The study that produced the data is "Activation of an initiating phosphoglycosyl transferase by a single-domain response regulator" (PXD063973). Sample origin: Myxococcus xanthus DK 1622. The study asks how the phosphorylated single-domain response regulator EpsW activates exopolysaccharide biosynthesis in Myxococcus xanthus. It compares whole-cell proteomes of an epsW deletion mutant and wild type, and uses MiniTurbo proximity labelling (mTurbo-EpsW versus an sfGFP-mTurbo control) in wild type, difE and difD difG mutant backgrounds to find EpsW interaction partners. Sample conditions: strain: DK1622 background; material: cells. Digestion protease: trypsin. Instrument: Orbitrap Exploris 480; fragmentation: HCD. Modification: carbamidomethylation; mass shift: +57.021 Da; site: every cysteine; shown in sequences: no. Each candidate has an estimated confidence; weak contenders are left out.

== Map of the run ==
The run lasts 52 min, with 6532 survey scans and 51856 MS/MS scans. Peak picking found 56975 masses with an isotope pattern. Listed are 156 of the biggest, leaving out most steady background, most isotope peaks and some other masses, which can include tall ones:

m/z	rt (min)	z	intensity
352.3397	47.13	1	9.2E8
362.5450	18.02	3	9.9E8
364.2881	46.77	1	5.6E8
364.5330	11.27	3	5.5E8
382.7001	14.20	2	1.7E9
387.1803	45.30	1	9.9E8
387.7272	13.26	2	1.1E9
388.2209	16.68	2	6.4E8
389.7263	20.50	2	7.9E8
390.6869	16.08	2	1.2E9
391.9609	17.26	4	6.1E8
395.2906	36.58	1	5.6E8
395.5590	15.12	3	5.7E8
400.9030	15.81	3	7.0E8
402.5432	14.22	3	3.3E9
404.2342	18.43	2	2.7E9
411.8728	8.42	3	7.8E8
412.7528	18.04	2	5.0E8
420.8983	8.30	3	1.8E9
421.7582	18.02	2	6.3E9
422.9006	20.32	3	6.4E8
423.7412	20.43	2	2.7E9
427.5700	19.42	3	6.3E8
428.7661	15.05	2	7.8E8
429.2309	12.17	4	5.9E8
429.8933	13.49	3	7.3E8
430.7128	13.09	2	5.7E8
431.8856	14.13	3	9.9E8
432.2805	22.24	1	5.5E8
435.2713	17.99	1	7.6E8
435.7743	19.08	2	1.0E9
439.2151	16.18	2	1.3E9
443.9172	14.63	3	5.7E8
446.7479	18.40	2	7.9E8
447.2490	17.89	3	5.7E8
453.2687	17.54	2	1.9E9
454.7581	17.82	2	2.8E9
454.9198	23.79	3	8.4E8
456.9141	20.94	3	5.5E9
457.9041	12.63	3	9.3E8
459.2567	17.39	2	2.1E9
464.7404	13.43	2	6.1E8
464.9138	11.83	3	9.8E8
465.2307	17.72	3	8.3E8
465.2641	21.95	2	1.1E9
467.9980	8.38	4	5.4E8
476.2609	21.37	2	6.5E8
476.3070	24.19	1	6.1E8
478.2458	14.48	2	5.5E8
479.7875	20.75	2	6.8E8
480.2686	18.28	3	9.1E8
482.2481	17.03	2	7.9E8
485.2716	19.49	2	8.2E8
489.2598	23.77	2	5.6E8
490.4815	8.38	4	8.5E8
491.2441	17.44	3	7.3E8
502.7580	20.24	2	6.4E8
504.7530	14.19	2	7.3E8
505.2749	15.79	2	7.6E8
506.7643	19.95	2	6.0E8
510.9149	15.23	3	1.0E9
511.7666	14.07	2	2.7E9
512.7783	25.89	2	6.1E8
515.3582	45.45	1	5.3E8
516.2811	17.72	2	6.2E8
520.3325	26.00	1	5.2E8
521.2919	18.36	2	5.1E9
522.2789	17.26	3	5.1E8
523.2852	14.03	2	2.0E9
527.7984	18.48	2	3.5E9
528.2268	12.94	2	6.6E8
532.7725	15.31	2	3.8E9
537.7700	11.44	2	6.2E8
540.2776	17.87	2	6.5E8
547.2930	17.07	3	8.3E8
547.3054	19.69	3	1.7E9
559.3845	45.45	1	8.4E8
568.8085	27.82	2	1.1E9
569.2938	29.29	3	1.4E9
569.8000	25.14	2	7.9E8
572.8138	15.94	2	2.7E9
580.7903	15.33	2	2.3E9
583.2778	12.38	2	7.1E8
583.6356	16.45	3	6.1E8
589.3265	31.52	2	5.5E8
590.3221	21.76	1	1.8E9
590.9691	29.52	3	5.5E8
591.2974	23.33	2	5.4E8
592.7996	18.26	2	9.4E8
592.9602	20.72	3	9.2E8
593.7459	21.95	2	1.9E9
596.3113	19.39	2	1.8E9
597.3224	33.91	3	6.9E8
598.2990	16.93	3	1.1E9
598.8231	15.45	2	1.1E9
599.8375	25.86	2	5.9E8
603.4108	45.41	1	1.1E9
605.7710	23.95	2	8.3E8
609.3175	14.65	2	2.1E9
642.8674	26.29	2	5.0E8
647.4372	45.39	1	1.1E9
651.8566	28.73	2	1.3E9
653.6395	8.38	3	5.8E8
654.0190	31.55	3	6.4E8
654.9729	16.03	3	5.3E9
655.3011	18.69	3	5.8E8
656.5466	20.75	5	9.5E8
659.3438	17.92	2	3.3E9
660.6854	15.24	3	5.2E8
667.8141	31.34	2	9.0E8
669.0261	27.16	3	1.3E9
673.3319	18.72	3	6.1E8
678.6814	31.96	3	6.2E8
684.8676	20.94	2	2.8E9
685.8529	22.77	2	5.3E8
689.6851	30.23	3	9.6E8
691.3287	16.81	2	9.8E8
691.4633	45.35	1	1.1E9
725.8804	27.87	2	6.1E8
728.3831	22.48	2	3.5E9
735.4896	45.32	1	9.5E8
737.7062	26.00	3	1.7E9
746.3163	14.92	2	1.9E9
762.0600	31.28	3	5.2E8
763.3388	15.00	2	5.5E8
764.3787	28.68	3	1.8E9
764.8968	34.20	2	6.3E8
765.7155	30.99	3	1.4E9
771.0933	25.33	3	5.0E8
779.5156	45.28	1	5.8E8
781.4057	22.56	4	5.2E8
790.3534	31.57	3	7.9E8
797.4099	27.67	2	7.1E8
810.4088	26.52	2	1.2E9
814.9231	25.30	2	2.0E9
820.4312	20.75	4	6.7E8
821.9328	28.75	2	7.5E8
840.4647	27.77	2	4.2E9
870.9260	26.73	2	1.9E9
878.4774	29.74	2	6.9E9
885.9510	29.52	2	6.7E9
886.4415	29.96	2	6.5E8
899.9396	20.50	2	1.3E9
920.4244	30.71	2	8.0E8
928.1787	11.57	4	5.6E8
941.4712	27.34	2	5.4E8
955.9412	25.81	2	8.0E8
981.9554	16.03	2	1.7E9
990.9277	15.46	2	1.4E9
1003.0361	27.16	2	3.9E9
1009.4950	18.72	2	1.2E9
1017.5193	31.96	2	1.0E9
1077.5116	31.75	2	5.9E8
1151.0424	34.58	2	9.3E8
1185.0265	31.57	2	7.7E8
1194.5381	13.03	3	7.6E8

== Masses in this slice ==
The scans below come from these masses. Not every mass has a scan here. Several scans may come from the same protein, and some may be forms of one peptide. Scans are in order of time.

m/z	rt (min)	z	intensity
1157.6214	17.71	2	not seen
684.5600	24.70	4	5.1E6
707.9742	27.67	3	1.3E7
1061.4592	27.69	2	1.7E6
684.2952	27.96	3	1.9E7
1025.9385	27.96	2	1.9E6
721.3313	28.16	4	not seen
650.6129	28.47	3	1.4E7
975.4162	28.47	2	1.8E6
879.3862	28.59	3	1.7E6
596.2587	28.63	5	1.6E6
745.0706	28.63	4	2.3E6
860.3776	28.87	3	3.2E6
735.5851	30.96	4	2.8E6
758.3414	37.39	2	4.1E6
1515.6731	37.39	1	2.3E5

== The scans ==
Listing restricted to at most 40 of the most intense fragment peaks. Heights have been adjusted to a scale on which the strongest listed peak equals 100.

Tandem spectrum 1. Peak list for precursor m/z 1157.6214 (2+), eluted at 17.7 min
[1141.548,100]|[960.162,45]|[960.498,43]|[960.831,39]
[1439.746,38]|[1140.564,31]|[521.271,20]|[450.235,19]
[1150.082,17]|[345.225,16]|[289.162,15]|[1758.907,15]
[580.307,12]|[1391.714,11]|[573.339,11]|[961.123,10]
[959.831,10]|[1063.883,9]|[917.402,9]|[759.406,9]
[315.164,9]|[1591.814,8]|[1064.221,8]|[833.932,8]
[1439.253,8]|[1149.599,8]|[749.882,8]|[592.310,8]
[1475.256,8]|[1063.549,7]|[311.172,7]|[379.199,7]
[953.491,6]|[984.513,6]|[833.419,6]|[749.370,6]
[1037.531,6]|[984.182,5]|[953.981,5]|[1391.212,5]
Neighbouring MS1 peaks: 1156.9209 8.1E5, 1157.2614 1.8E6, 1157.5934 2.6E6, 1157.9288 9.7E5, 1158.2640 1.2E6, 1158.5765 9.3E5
Candidates, best first: no peptide assigned

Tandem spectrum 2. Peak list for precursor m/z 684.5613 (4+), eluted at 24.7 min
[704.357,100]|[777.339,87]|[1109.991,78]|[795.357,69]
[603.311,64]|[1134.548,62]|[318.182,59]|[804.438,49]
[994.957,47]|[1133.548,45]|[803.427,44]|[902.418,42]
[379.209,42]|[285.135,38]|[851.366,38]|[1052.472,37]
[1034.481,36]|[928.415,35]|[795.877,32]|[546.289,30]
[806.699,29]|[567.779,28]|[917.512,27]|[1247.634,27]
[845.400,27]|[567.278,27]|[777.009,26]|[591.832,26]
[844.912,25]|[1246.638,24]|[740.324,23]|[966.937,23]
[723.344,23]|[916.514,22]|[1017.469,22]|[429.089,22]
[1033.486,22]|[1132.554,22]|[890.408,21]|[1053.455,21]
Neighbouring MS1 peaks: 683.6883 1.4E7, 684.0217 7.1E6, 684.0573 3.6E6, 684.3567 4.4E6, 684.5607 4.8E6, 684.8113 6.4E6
Candidates, best first:
  GFIAQDDGGADVFCHHTAIQTDGFR (confidence 90%)
From: Cold-shock protein CspA (cspA, Q1DBV4)
Annotated peaks:
| m/z | ion |
|---|---|
| 1109.991 | y20++ |
| 795.357 | y13++ |
| 318.182 | b3 |
| 994.957 | y18++ |
| 902.418 | y15++ |
| 379.209 | y3 |
| 1052.472 | y19++ |
| 806.699 | y22+++ |
| 844.912 | y14++ |
| 740.324 | y20+++ |
| 723.344 | y6 |

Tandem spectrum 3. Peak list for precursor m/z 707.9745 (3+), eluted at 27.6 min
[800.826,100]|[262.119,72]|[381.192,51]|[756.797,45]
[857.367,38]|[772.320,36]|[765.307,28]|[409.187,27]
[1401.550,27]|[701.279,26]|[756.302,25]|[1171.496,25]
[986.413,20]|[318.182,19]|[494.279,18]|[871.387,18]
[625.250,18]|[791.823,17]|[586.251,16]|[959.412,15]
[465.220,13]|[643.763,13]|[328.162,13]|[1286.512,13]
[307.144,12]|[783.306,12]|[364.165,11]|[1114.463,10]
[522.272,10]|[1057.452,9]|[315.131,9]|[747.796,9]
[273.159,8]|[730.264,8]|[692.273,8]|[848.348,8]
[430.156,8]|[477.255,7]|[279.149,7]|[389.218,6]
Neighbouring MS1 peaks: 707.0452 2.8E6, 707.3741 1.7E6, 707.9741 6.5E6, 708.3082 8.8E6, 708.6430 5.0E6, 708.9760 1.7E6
Candidates, best first:
  GFGFIAQDDGGADVFCHHTA (confidence 99%)
From: Cold-shock protein CspA (cspA, Q1DBV4)
Annotated peaks:
| m/z | ion |
|---|---|
| 800.826 | y15++ |
| 262.119 | b3 |
| 381.192 | a4 |
| 756.797 | y14-NH3++ |
| 857.367 | y16++ |
| 772.320 | y6 |
| 765.307 | y14++ |
| 409.187 | b4 |
| 1401.550 | y13 |
| 701.279 | y13++ |
| 756.302 | y14-H2O++ |
| 1171.496 | y11 |
| 986.413 | y8 |
| 318.182 | internal GFI |
| 494.279 | a5 |
| 871.387 | y7 |
| 625.250 | y5 |
| 791.823 | y15-H2O++ |
| 586.251 | y11++ |
| 959.412 | y18++ |
| 465.220 | y4 |
| 643.763 | y12++ |
| 328.162 | y3 |
| 1286.512 | y12 |
| 1114.463 | y10 |
| 522.272 | b5 |
| 1057.452 | y9 |
| 315.131 | internal AQD |
| 692.273 | y13-H2O++ |
| 430.156 | internal AQDD |
| 389.218 | internal GFIA |

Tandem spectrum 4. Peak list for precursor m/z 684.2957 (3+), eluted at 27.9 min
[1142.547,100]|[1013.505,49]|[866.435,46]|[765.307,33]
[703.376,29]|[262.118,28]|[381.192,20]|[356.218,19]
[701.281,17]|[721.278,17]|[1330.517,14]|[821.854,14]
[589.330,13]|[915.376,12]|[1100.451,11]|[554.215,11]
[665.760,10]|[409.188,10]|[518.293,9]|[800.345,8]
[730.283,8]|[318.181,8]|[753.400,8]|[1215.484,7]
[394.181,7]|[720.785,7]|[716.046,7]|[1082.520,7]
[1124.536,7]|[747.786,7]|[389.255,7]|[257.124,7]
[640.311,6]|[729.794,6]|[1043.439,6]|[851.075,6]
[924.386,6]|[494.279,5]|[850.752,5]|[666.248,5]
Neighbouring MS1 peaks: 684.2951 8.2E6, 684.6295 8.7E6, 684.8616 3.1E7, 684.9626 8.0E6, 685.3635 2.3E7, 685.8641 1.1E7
Against scan 3, the neutral mass is about 71.04 Da lighter. The peaks in common include scan 3's b3 and b4. Shifted by that mass: scan 3's y3 to 257.124 (y2 here), y4 to 394.181 (y3 here), y5 to 554.215 (y4 here), y6 to 701.281 (y5 here), y7 to 800.345 (y6 here).
Candidates, best first:
  GFGFIAQDDGGADVFCHHT (confidence 99%)
From: Cold-shock protein CspA (cspA, Q1DBV4)
Annotated peaks:
| m/z | ion |
|---|---|
| 765.307 | y14++ |
| 262.118 | b3 |
| 381.192 | a4 |
| 701.281 | y5 |
| 721.278 | y13-NH3++ |
| 1330.517 | y12 |
| 821.854 | y15++ |
| 915.376 | y7 |
| 1100.451 | y10 |
| 554.215 | y4 |
| 665.760 | y12++ |
| 409.188 | b4 |
| 800.345 | y6 |
| 318.181 | internal GFI |
| 1215.484 | y11 |
| 394.181 | y3 |
| 720.785 | y13-H2O++ |
| 257.124 | y2 |
| 729.794 | y13++ |
| 1043.439 | y9 |

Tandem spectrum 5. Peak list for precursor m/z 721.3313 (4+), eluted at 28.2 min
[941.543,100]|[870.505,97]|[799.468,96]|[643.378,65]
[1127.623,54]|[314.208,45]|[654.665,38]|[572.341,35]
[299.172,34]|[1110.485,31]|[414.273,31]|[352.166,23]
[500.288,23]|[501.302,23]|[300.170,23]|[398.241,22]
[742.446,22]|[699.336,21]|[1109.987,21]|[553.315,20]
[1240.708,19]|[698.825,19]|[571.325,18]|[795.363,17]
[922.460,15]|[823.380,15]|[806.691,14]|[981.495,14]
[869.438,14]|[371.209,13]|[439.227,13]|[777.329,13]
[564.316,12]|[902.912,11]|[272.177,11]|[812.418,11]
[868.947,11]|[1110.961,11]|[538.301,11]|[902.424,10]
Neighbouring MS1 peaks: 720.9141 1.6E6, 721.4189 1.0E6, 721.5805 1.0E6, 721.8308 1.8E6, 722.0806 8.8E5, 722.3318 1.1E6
Candidates, best first:
  FGFIAQDDGGADVFCHHTAIQTDGFR (confidence 25%)
From: Cold-shock protein CspA (cspA, Q1DBV4), if the peptide is right
Annotated peaks:
| m/z | ion |
|---|---|
| 1110.485 | y20++ isotope |
| 352.166 | b3 |
| 1109.987 | y20++ |
| 795.363 | y13++ |
| 806.691 | y22+++ |
| 902.424 | y15++ |

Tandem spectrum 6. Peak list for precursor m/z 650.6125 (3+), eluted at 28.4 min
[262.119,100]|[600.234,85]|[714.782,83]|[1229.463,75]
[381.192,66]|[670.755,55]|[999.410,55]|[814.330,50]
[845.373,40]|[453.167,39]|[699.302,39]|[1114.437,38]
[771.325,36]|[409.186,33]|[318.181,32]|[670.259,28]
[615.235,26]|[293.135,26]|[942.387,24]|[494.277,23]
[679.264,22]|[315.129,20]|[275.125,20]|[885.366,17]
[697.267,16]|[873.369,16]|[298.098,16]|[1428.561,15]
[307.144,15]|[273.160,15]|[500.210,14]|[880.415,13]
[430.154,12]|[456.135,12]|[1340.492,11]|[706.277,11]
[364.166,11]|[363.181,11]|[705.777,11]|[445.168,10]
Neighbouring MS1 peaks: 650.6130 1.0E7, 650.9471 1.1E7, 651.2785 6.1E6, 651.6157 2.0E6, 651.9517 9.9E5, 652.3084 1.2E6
Against scan 4, the neutral mass is about 101.05 Da lighter. Shared peaks include scan 4's b3 and b4. Moved by the same mass: that scan's y3 to 293.135 (y2 here), y4 to 453.167 (y3 here), y5 to 600.234 (y4 here), y6 to 699.302 (y5 here), y7 to 814.330 (y6 here).
Candidates, best first:
  GFGFIAQDDGGADVFCHH (confidence 99%)
From: Cold-shock protein CspA (cspA, Q1DBV4)
Annotated peaks:
| m/z | ion |
|---|---|
| 262.119 | b3 |
| 600.234 | y4 |
| 714.782 | y13++ |
| 1229.463 | y11 |
| 381.192 | a4 |
| 670.755 | y12-NH3++ |
| 999.410 | y9 |
| 814.330 | y6 |
| 453.167 | y3 |
| 699.302 | y5 |
| 1114.437 | y10 |
| 771.325 | y14++ |
| 409.186 | b4 |
| 318.181 | internal GFI |
| 670.259 | y12-H2O++ |
| 615.235 | y11++ |
| 293.135 | y2 |
| 942.387 | y8 |
| 679.264 | y12++ |
| 315.129 | internal AQD |
| 275.125 | y2-H2O |
| 885.366 | y7 |
| 873.369 | y16++ |
| 298.098 | internal CH |
| 1428.561 | y13 |
| 500.210 | y9++ |
| 430.154 | internal AQDD |
| 1340.492 | y12-NH3 |
| 706.277 | y13-H2O++ isotope |
| 705.777 | y13-H2O++ |
| 445.168 | internal FCH |

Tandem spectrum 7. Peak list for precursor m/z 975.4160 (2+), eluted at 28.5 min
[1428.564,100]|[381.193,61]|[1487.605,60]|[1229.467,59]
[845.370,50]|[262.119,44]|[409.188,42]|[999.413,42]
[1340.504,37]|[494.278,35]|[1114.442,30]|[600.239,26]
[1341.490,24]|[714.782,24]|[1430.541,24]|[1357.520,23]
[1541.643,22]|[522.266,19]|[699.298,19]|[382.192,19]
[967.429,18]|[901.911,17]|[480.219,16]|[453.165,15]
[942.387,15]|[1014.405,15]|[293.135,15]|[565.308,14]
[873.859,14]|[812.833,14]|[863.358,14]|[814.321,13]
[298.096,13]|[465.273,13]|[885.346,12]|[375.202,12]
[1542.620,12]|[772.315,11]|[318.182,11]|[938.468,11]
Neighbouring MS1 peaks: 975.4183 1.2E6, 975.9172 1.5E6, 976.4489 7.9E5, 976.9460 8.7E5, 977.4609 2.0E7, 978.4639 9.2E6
Same neutral mass as scan 6, at another charge and at about the same time. Shared peaks include that scan's y5, y6, y8, y9, y10, y11, y13 and y13++.
Candidates, best first:
  GFGFIAQDDGGADVFCHH (confidence 99%)
From: Cold-shock protein CspA (cspA, Q1DBV4)
Annotated peaks:
| m/z | ion |
|---|---|
| 1428.564 | y13 |
| 381.193 | a4 |
| 1229.467 | y11 |
| 262.119 | b3 |
| 409.188 | b4 |
| 999.413 | y9 |
| 1340.504 | y12-NH3 |
| 494.278 | a5 |
| 1114.442 | y10 |
| 600.239 | y4 |
| 714.782 | y13++ |
| 1357.520 | y12 |
| 1541.643 | y14 |
| 522.266 | b5 |
| 699.298 | y5 |
| 453.165 | y3 |
| 942.387 | y8 |
| 293.135 | y2 |
| 814.321 | y6 |
| 298.096 | internal CH |
| 318.182 | internal GFI |

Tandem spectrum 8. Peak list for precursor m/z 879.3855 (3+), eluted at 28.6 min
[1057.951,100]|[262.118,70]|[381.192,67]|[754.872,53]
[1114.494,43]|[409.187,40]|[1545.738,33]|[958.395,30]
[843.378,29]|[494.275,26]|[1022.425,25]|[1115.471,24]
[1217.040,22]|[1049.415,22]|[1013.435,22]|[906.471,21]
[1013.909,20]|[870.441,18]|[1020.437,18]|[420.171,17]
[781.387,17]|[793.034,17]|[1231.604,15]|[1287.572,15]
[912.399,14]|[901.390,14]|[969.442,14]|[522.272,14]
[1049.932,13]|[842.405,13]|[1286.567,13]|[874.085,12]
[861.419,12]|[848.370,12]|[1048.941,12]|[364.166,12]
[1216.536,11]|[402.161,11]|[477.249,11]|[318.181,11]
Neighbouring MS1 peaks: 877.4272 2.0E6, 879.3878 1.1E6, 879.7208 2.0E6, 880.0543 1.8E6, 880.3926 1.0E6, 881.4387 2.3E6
Relative to scan 3, the neutral mass is about 514.23 Da heavier. The peaks in common include that scan's b3, b4 and b5. Shifted by that mass, divided by the ion's charge: that scan's y3 to 842.405 (y8 here), y6 to 1286.567 (y11 here), y11++ to 843.378 (y16++ here), y13++ to 958.395 (y18++ here), y14++ to 1022.425 (y19++ here).
Candidates, best first:
  GFGFIAQDDGGADVFCHHTAIQTDG (confidence 90%)
From: Cold-shock protein CspA (cspA, Q1DBV4)
Annotated peaks:
| m/z | ion |
|---|---|
| 1057.951 | y20++ |
| 262.118 | b3 |
| 381.192 | a4 |
| 1114.494 | y21++ |
| 409.187 | b4 |
| 958.395 | y18++ |
| 843.378 | y16++ |
| 494.275 | a5 |
| 1022.425 | y19++ |
| 1217.040 | y23++ isotope |
| 1049.415 | y20-NH3++ |
| 1013.435 | y19-H2O++ |
| 1013.909 | y19-NH3++ |
| 420.171 | y4 |
| 1287.572 | y11 isotope |
| 522.272 | b5 |
| 842.405 | y8 |
| 1286.567 | y11 |
| 1048.941 | y20-H2O++ |
| 1216.536 | y23++ |
| 402.161 | y4-H2O |
| 318.181 | internal GFI |

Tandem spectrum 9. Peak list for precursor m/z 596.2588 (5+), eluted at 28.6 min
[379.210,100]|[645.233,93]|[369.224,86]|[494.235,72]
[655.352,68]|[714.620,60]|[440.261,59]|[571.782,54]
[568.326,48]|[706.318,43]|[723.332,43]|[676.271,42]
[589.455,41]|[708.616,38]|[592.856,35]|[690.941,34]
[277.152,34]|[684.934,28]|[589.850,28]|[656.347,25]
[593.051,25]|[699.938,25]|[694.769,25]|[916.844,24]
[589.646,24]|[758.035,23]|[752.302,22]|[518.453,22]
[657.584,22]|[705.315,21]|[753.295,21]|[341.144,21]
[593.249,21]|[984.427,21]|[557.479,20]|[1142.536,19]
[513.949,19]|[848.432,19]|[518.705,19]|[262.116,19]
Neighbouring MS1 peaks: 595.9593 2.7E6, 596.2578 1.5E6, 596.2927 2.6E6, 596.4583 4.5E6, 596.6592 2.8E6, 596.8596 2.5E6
Candidates, best first:
  GFGFIAQDDGGADVFCHHTAIQTDGFR, carrying a calcium ion in place of two protons (+37.947 Da) at an undetermined site (confidence 40%)
From: Cold-shock protein CspA (cspA, Q1DBV4), if the peptide is right
Annotated peaks:
| m/z | ion |
|---|---|
| 379.210 | y3 |
| 494.235 | y4 |
| 714.620 | b20+++ |
| 706.318 | y6-NH3 |
| 723.332 | y6 |
| 592.856 | prec-NH3^5 |
| 690.941 | b19+++ |
| 593.051 | prec-NH3^5 isotope |
| 916.844 | b17++ |
| 752.302 | b21+++ |
| 705.315 | y6-H2O |
| 593.249 | prec-NH3^5 2nd isotope |
| 262.116 | b3 |

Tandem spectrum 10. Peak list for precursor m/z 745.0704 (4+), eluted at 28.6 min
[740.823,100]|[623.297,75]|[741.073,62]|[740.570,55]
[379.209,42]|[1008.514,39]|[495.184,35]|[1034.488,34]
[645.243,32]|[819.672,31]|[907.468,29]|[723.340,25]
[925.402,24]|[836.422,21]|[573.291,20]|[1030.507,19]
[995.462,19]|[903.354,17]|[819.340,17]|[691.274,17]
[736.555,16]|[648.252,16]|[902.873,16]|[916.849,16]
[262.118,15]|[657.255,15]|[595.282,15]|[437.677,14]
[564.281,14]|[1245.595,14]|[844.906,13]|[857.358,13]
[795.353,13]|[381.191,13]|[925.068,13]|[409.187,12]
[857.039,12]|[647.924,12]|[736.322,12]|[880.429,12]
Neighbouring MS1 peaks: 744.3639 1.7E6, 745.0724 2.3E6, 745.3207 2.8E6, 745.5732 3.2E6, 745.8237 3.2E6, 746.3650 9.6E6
Relative to scan 2, the neutral mass is about 242.04 Da heavier. Shared peaks include scan 2's y3, y6, y13++ and y14++.
Candidates, best first:
  GFGFIAQDDGGADVFCHHTAIQTDGFR plus a calcium ion in place of two protons (+37.947 Da), site not determined (confidence 90%)
From: Cold-shock protein CspA (cspA, Q1DBV4)
Annotated peaks:
| m/z | ion |
|---|---|
| 740.823 | prec-NH3++++ |
| 741.073 | prec-NH3++++ isotope |
| 740.570 | prec-H2O++++ |
| 379.209 | y3 |
| 1008.514 | y9 |
| 819.672 | y22+++ isotope |
| 907.468 | y8 |
| 723.340 | y6 |
| 925.402 | y25+++ isotope |
| 836.422 | y7 |
| 573.291 | y10++ |
| 819.340 | y22+++ |
| 916.849 | b17++ |
| 262.118 | b3 |
| 657.255 | b18+++ |
| 595.282 | y5 |
| 564.281 | y10-H2O++ |
| 844.906 | y14++ |
| 795.353 | y13++ |
| 381.191 | a4 |
| 925.068 | y25+++ |
| 409.187 | b4 |
| 857.039 | y23+++ |

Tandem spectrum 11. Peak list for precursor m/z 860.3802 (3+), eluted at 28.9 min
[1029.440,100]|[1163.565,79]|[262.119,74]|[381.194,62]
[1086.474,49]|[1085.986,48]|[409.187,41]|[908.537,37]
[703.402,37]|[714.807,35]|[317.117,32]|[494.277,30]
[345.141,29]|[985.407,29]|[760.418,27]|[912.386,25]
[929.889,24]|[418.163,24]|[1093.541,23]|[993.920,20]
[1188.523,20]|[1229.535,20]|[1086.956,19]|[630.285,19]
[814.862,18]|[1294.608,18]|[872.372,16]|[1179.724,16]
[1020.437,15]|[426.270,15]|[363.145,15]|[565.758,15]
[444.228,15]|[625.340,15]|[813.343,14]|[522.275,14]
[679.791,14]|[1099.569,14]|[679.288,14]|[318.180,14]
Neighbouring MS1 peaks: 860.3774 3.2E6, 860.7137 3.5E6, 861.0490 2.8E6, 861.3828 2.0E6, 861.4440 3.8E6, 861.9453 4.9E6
Compared with scan 8, this peptide measures about 57.02 Da lighter. Recurring here: that scan's b3, b4 and b5. Moved by the same mass, divided by the ion's charge: scan 8's y11 to 1229.535 (y10 here), y16++ to 814.862 (y15++ here), y18++ to 929.889 (y17++ here), y19++ to 993.920 (y18++ here), y20++ to 1029.440 (y19++ here).
Candidates, best first:
  GFGFIAQDDGGADVFCHHTAIQTD (confidence 90%)
From: Cold-shock protein CspA (cspA, Q1DBV4)
Annotated peaks:
| m/z | ion |
|---|---|
| 1029.440 | y19++ |
| 262.119 | b3 |
| 381.194 | a4 |
| 1085.986 | y20++ |
| 409.187 | b4 |
| 494.277 | a5 |
| 345.141 | y3-H2O |
| 985.407 | y18-NH3++ |
| 929.889 | y17++ |
| 993.920 | y18++ |
| 1229.535 | y10 |
| 814.862 | y15++ |
| 872.372 | y16++ |
| 1020.437 | y19-H2O++ |
| 363.145 | y3 |
| 522.275 | b5 |
| 318.180 | internal GFI |

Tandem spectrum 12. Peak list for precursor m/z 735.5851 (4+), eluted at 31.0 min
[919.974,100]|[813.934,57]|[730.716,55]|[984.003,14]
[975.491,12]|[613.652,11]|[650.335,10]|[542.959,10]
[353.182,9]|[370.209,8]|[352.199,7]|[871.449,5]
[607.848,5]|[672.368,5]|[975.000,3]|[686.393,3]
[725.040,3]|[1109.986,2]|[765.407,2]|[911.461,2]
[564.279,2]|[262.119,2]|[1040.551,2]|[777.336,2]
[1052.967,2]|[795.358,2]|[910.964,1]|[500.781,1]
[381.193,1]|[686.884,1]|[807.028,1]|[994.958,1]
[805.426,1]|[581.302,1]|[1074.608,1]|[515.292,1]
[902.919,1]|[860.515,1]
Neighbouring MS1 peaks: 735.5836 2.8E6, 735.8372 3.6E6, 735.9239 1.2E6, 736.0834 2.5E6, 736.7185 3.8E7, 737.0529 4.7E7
Relative to scan 2, the neutral mass is about 204.10 Da heavier. Shared peaks include scan 2's y13++, y18++ and y20++.
Candidates, best first:
  GFGFIAQDDGGADVFCHHTAIQTDGFR (confidence 60%)
From: Cold-shock protein CspA (cspA, Q1DBV4), if the peptide is right
Annotated peaks:
| m/z | ion |
|---|---|
| 1109.986 | y20++ |
| 564.279 | y10-H2O++ |
| 262.119 | b3 |
| 795.358 | y13++ |
| 994.958 | y18++ |

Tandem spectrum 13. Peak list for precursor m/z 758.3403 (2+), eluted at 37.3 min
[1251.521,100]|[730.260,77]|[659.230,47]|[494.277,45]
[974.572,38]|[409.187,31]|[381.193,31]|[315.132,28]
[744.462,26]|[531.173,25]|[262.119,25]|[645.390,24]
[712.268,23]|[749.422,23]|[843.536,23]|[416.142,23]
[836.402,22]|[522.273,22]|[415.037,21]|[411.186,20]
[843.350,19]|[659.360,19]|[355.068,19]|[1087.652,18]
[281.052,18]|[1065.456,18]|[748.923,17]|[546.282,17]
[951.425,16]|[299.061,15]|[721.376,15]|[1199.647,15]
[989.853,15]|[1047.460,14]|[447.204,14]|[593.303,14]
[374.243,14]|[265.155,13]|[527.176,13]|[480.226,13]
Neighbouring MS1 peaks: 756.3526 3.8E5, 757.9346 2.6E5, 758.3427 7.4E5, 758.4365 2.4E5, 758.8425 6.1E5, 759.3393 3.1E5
Against scan 6, this peptide measures about 434.15 Da lighter. Recurring here: scan 6's b3 and b4. Moved by the same mass: scan 6's y5 to 265.155 (y2 here).
Candidates, best first:
  GFGFIAQDDGGADVF (confidence 99%)
From: Cold-shock protein CspA (cspA, Q1DBV4)
Annotated peaks:
| m/z | ion |
|---|---|
| 1251.521 | b13 |
| 494.277 | a5 |
| 409.187 | b4 |
| 381.193 | a4 |
| 315.132 | internal AQD |
| 262.119 | b3 |
| 416.142 | internal QDDG |
| 836.402 | b8 |
| 522.273 | b5 |
| 1065.456 | b11 |
| 951.425 | b9 |
| 721.376 | b7 |
| 1047.460 | b11-H2O |
| 593.303 | b6 |
| 265.155 | y2 |

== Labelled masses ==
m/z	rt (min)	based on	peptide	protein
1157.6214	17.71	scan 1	unknown	-
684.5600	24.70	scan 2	GFIAQDDGGADVFCHHTAIQTDGFR	cspA
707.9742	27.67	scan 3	GFGFIAQDDGGADVFCHHTA	cspA
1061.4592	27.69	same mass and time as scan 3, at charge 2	GFGFIAQDDGGADVFCHHTA	cspA
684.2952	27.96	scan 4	GFGFIAQDDGGADVFCHHT	cspA
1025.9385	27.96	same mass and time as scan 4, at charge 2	GFGFIAQDDGGADVFCHHT	cspA
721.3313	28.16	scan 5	FGFIAQDDGGADVFCHHTAIQTDGFR (only a guess)	cspA, if the peptide is right
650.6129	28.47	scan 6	GFGFIAQDDGGADVFCHH	cspA
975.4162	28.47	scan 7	GFGFIAQDDGGADVFCHH	cspA
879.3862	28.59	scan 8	GFGFIAQDDGGADVFCHHTAIQTDG	cspA
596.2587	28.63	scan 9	GFGFIAQDDGGADVFCHHTAIQTDGFR plus a calcium ion in place of two protons (+37.947 Da), site not determined (only a guess)	cspA, if the peptide is right
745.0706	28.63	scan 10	GFGFIAQDDGGADVFCHHTAIQTDGFR and a calcium ion in place of two protons (+37.947 Da), position not fixed by the fragments	cspA
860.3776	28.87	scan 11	GFGFIAQDDGGADVFCHHTAIQTD	cspA
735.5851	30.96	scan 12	GFGFIAQDDGGADVFCHHTAIQTDGFR (uncertain)	cspA, if the peptide is right
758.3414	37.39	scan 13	GFGFIAQDDGGADVF	cspA
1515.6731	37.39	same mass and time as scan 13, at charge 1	GFGFIAQDDGGADVF	cspA

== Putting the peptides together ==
- Scans 2, 3, 4, 6, 7, 8, 10, 11 and 13: 8 peptides of Cold-shock protein CspA (cspA, Q1DBV4). These scans cover residues 14-40 of its 68 residues. Scans 5, 9 and 12 may belong here too.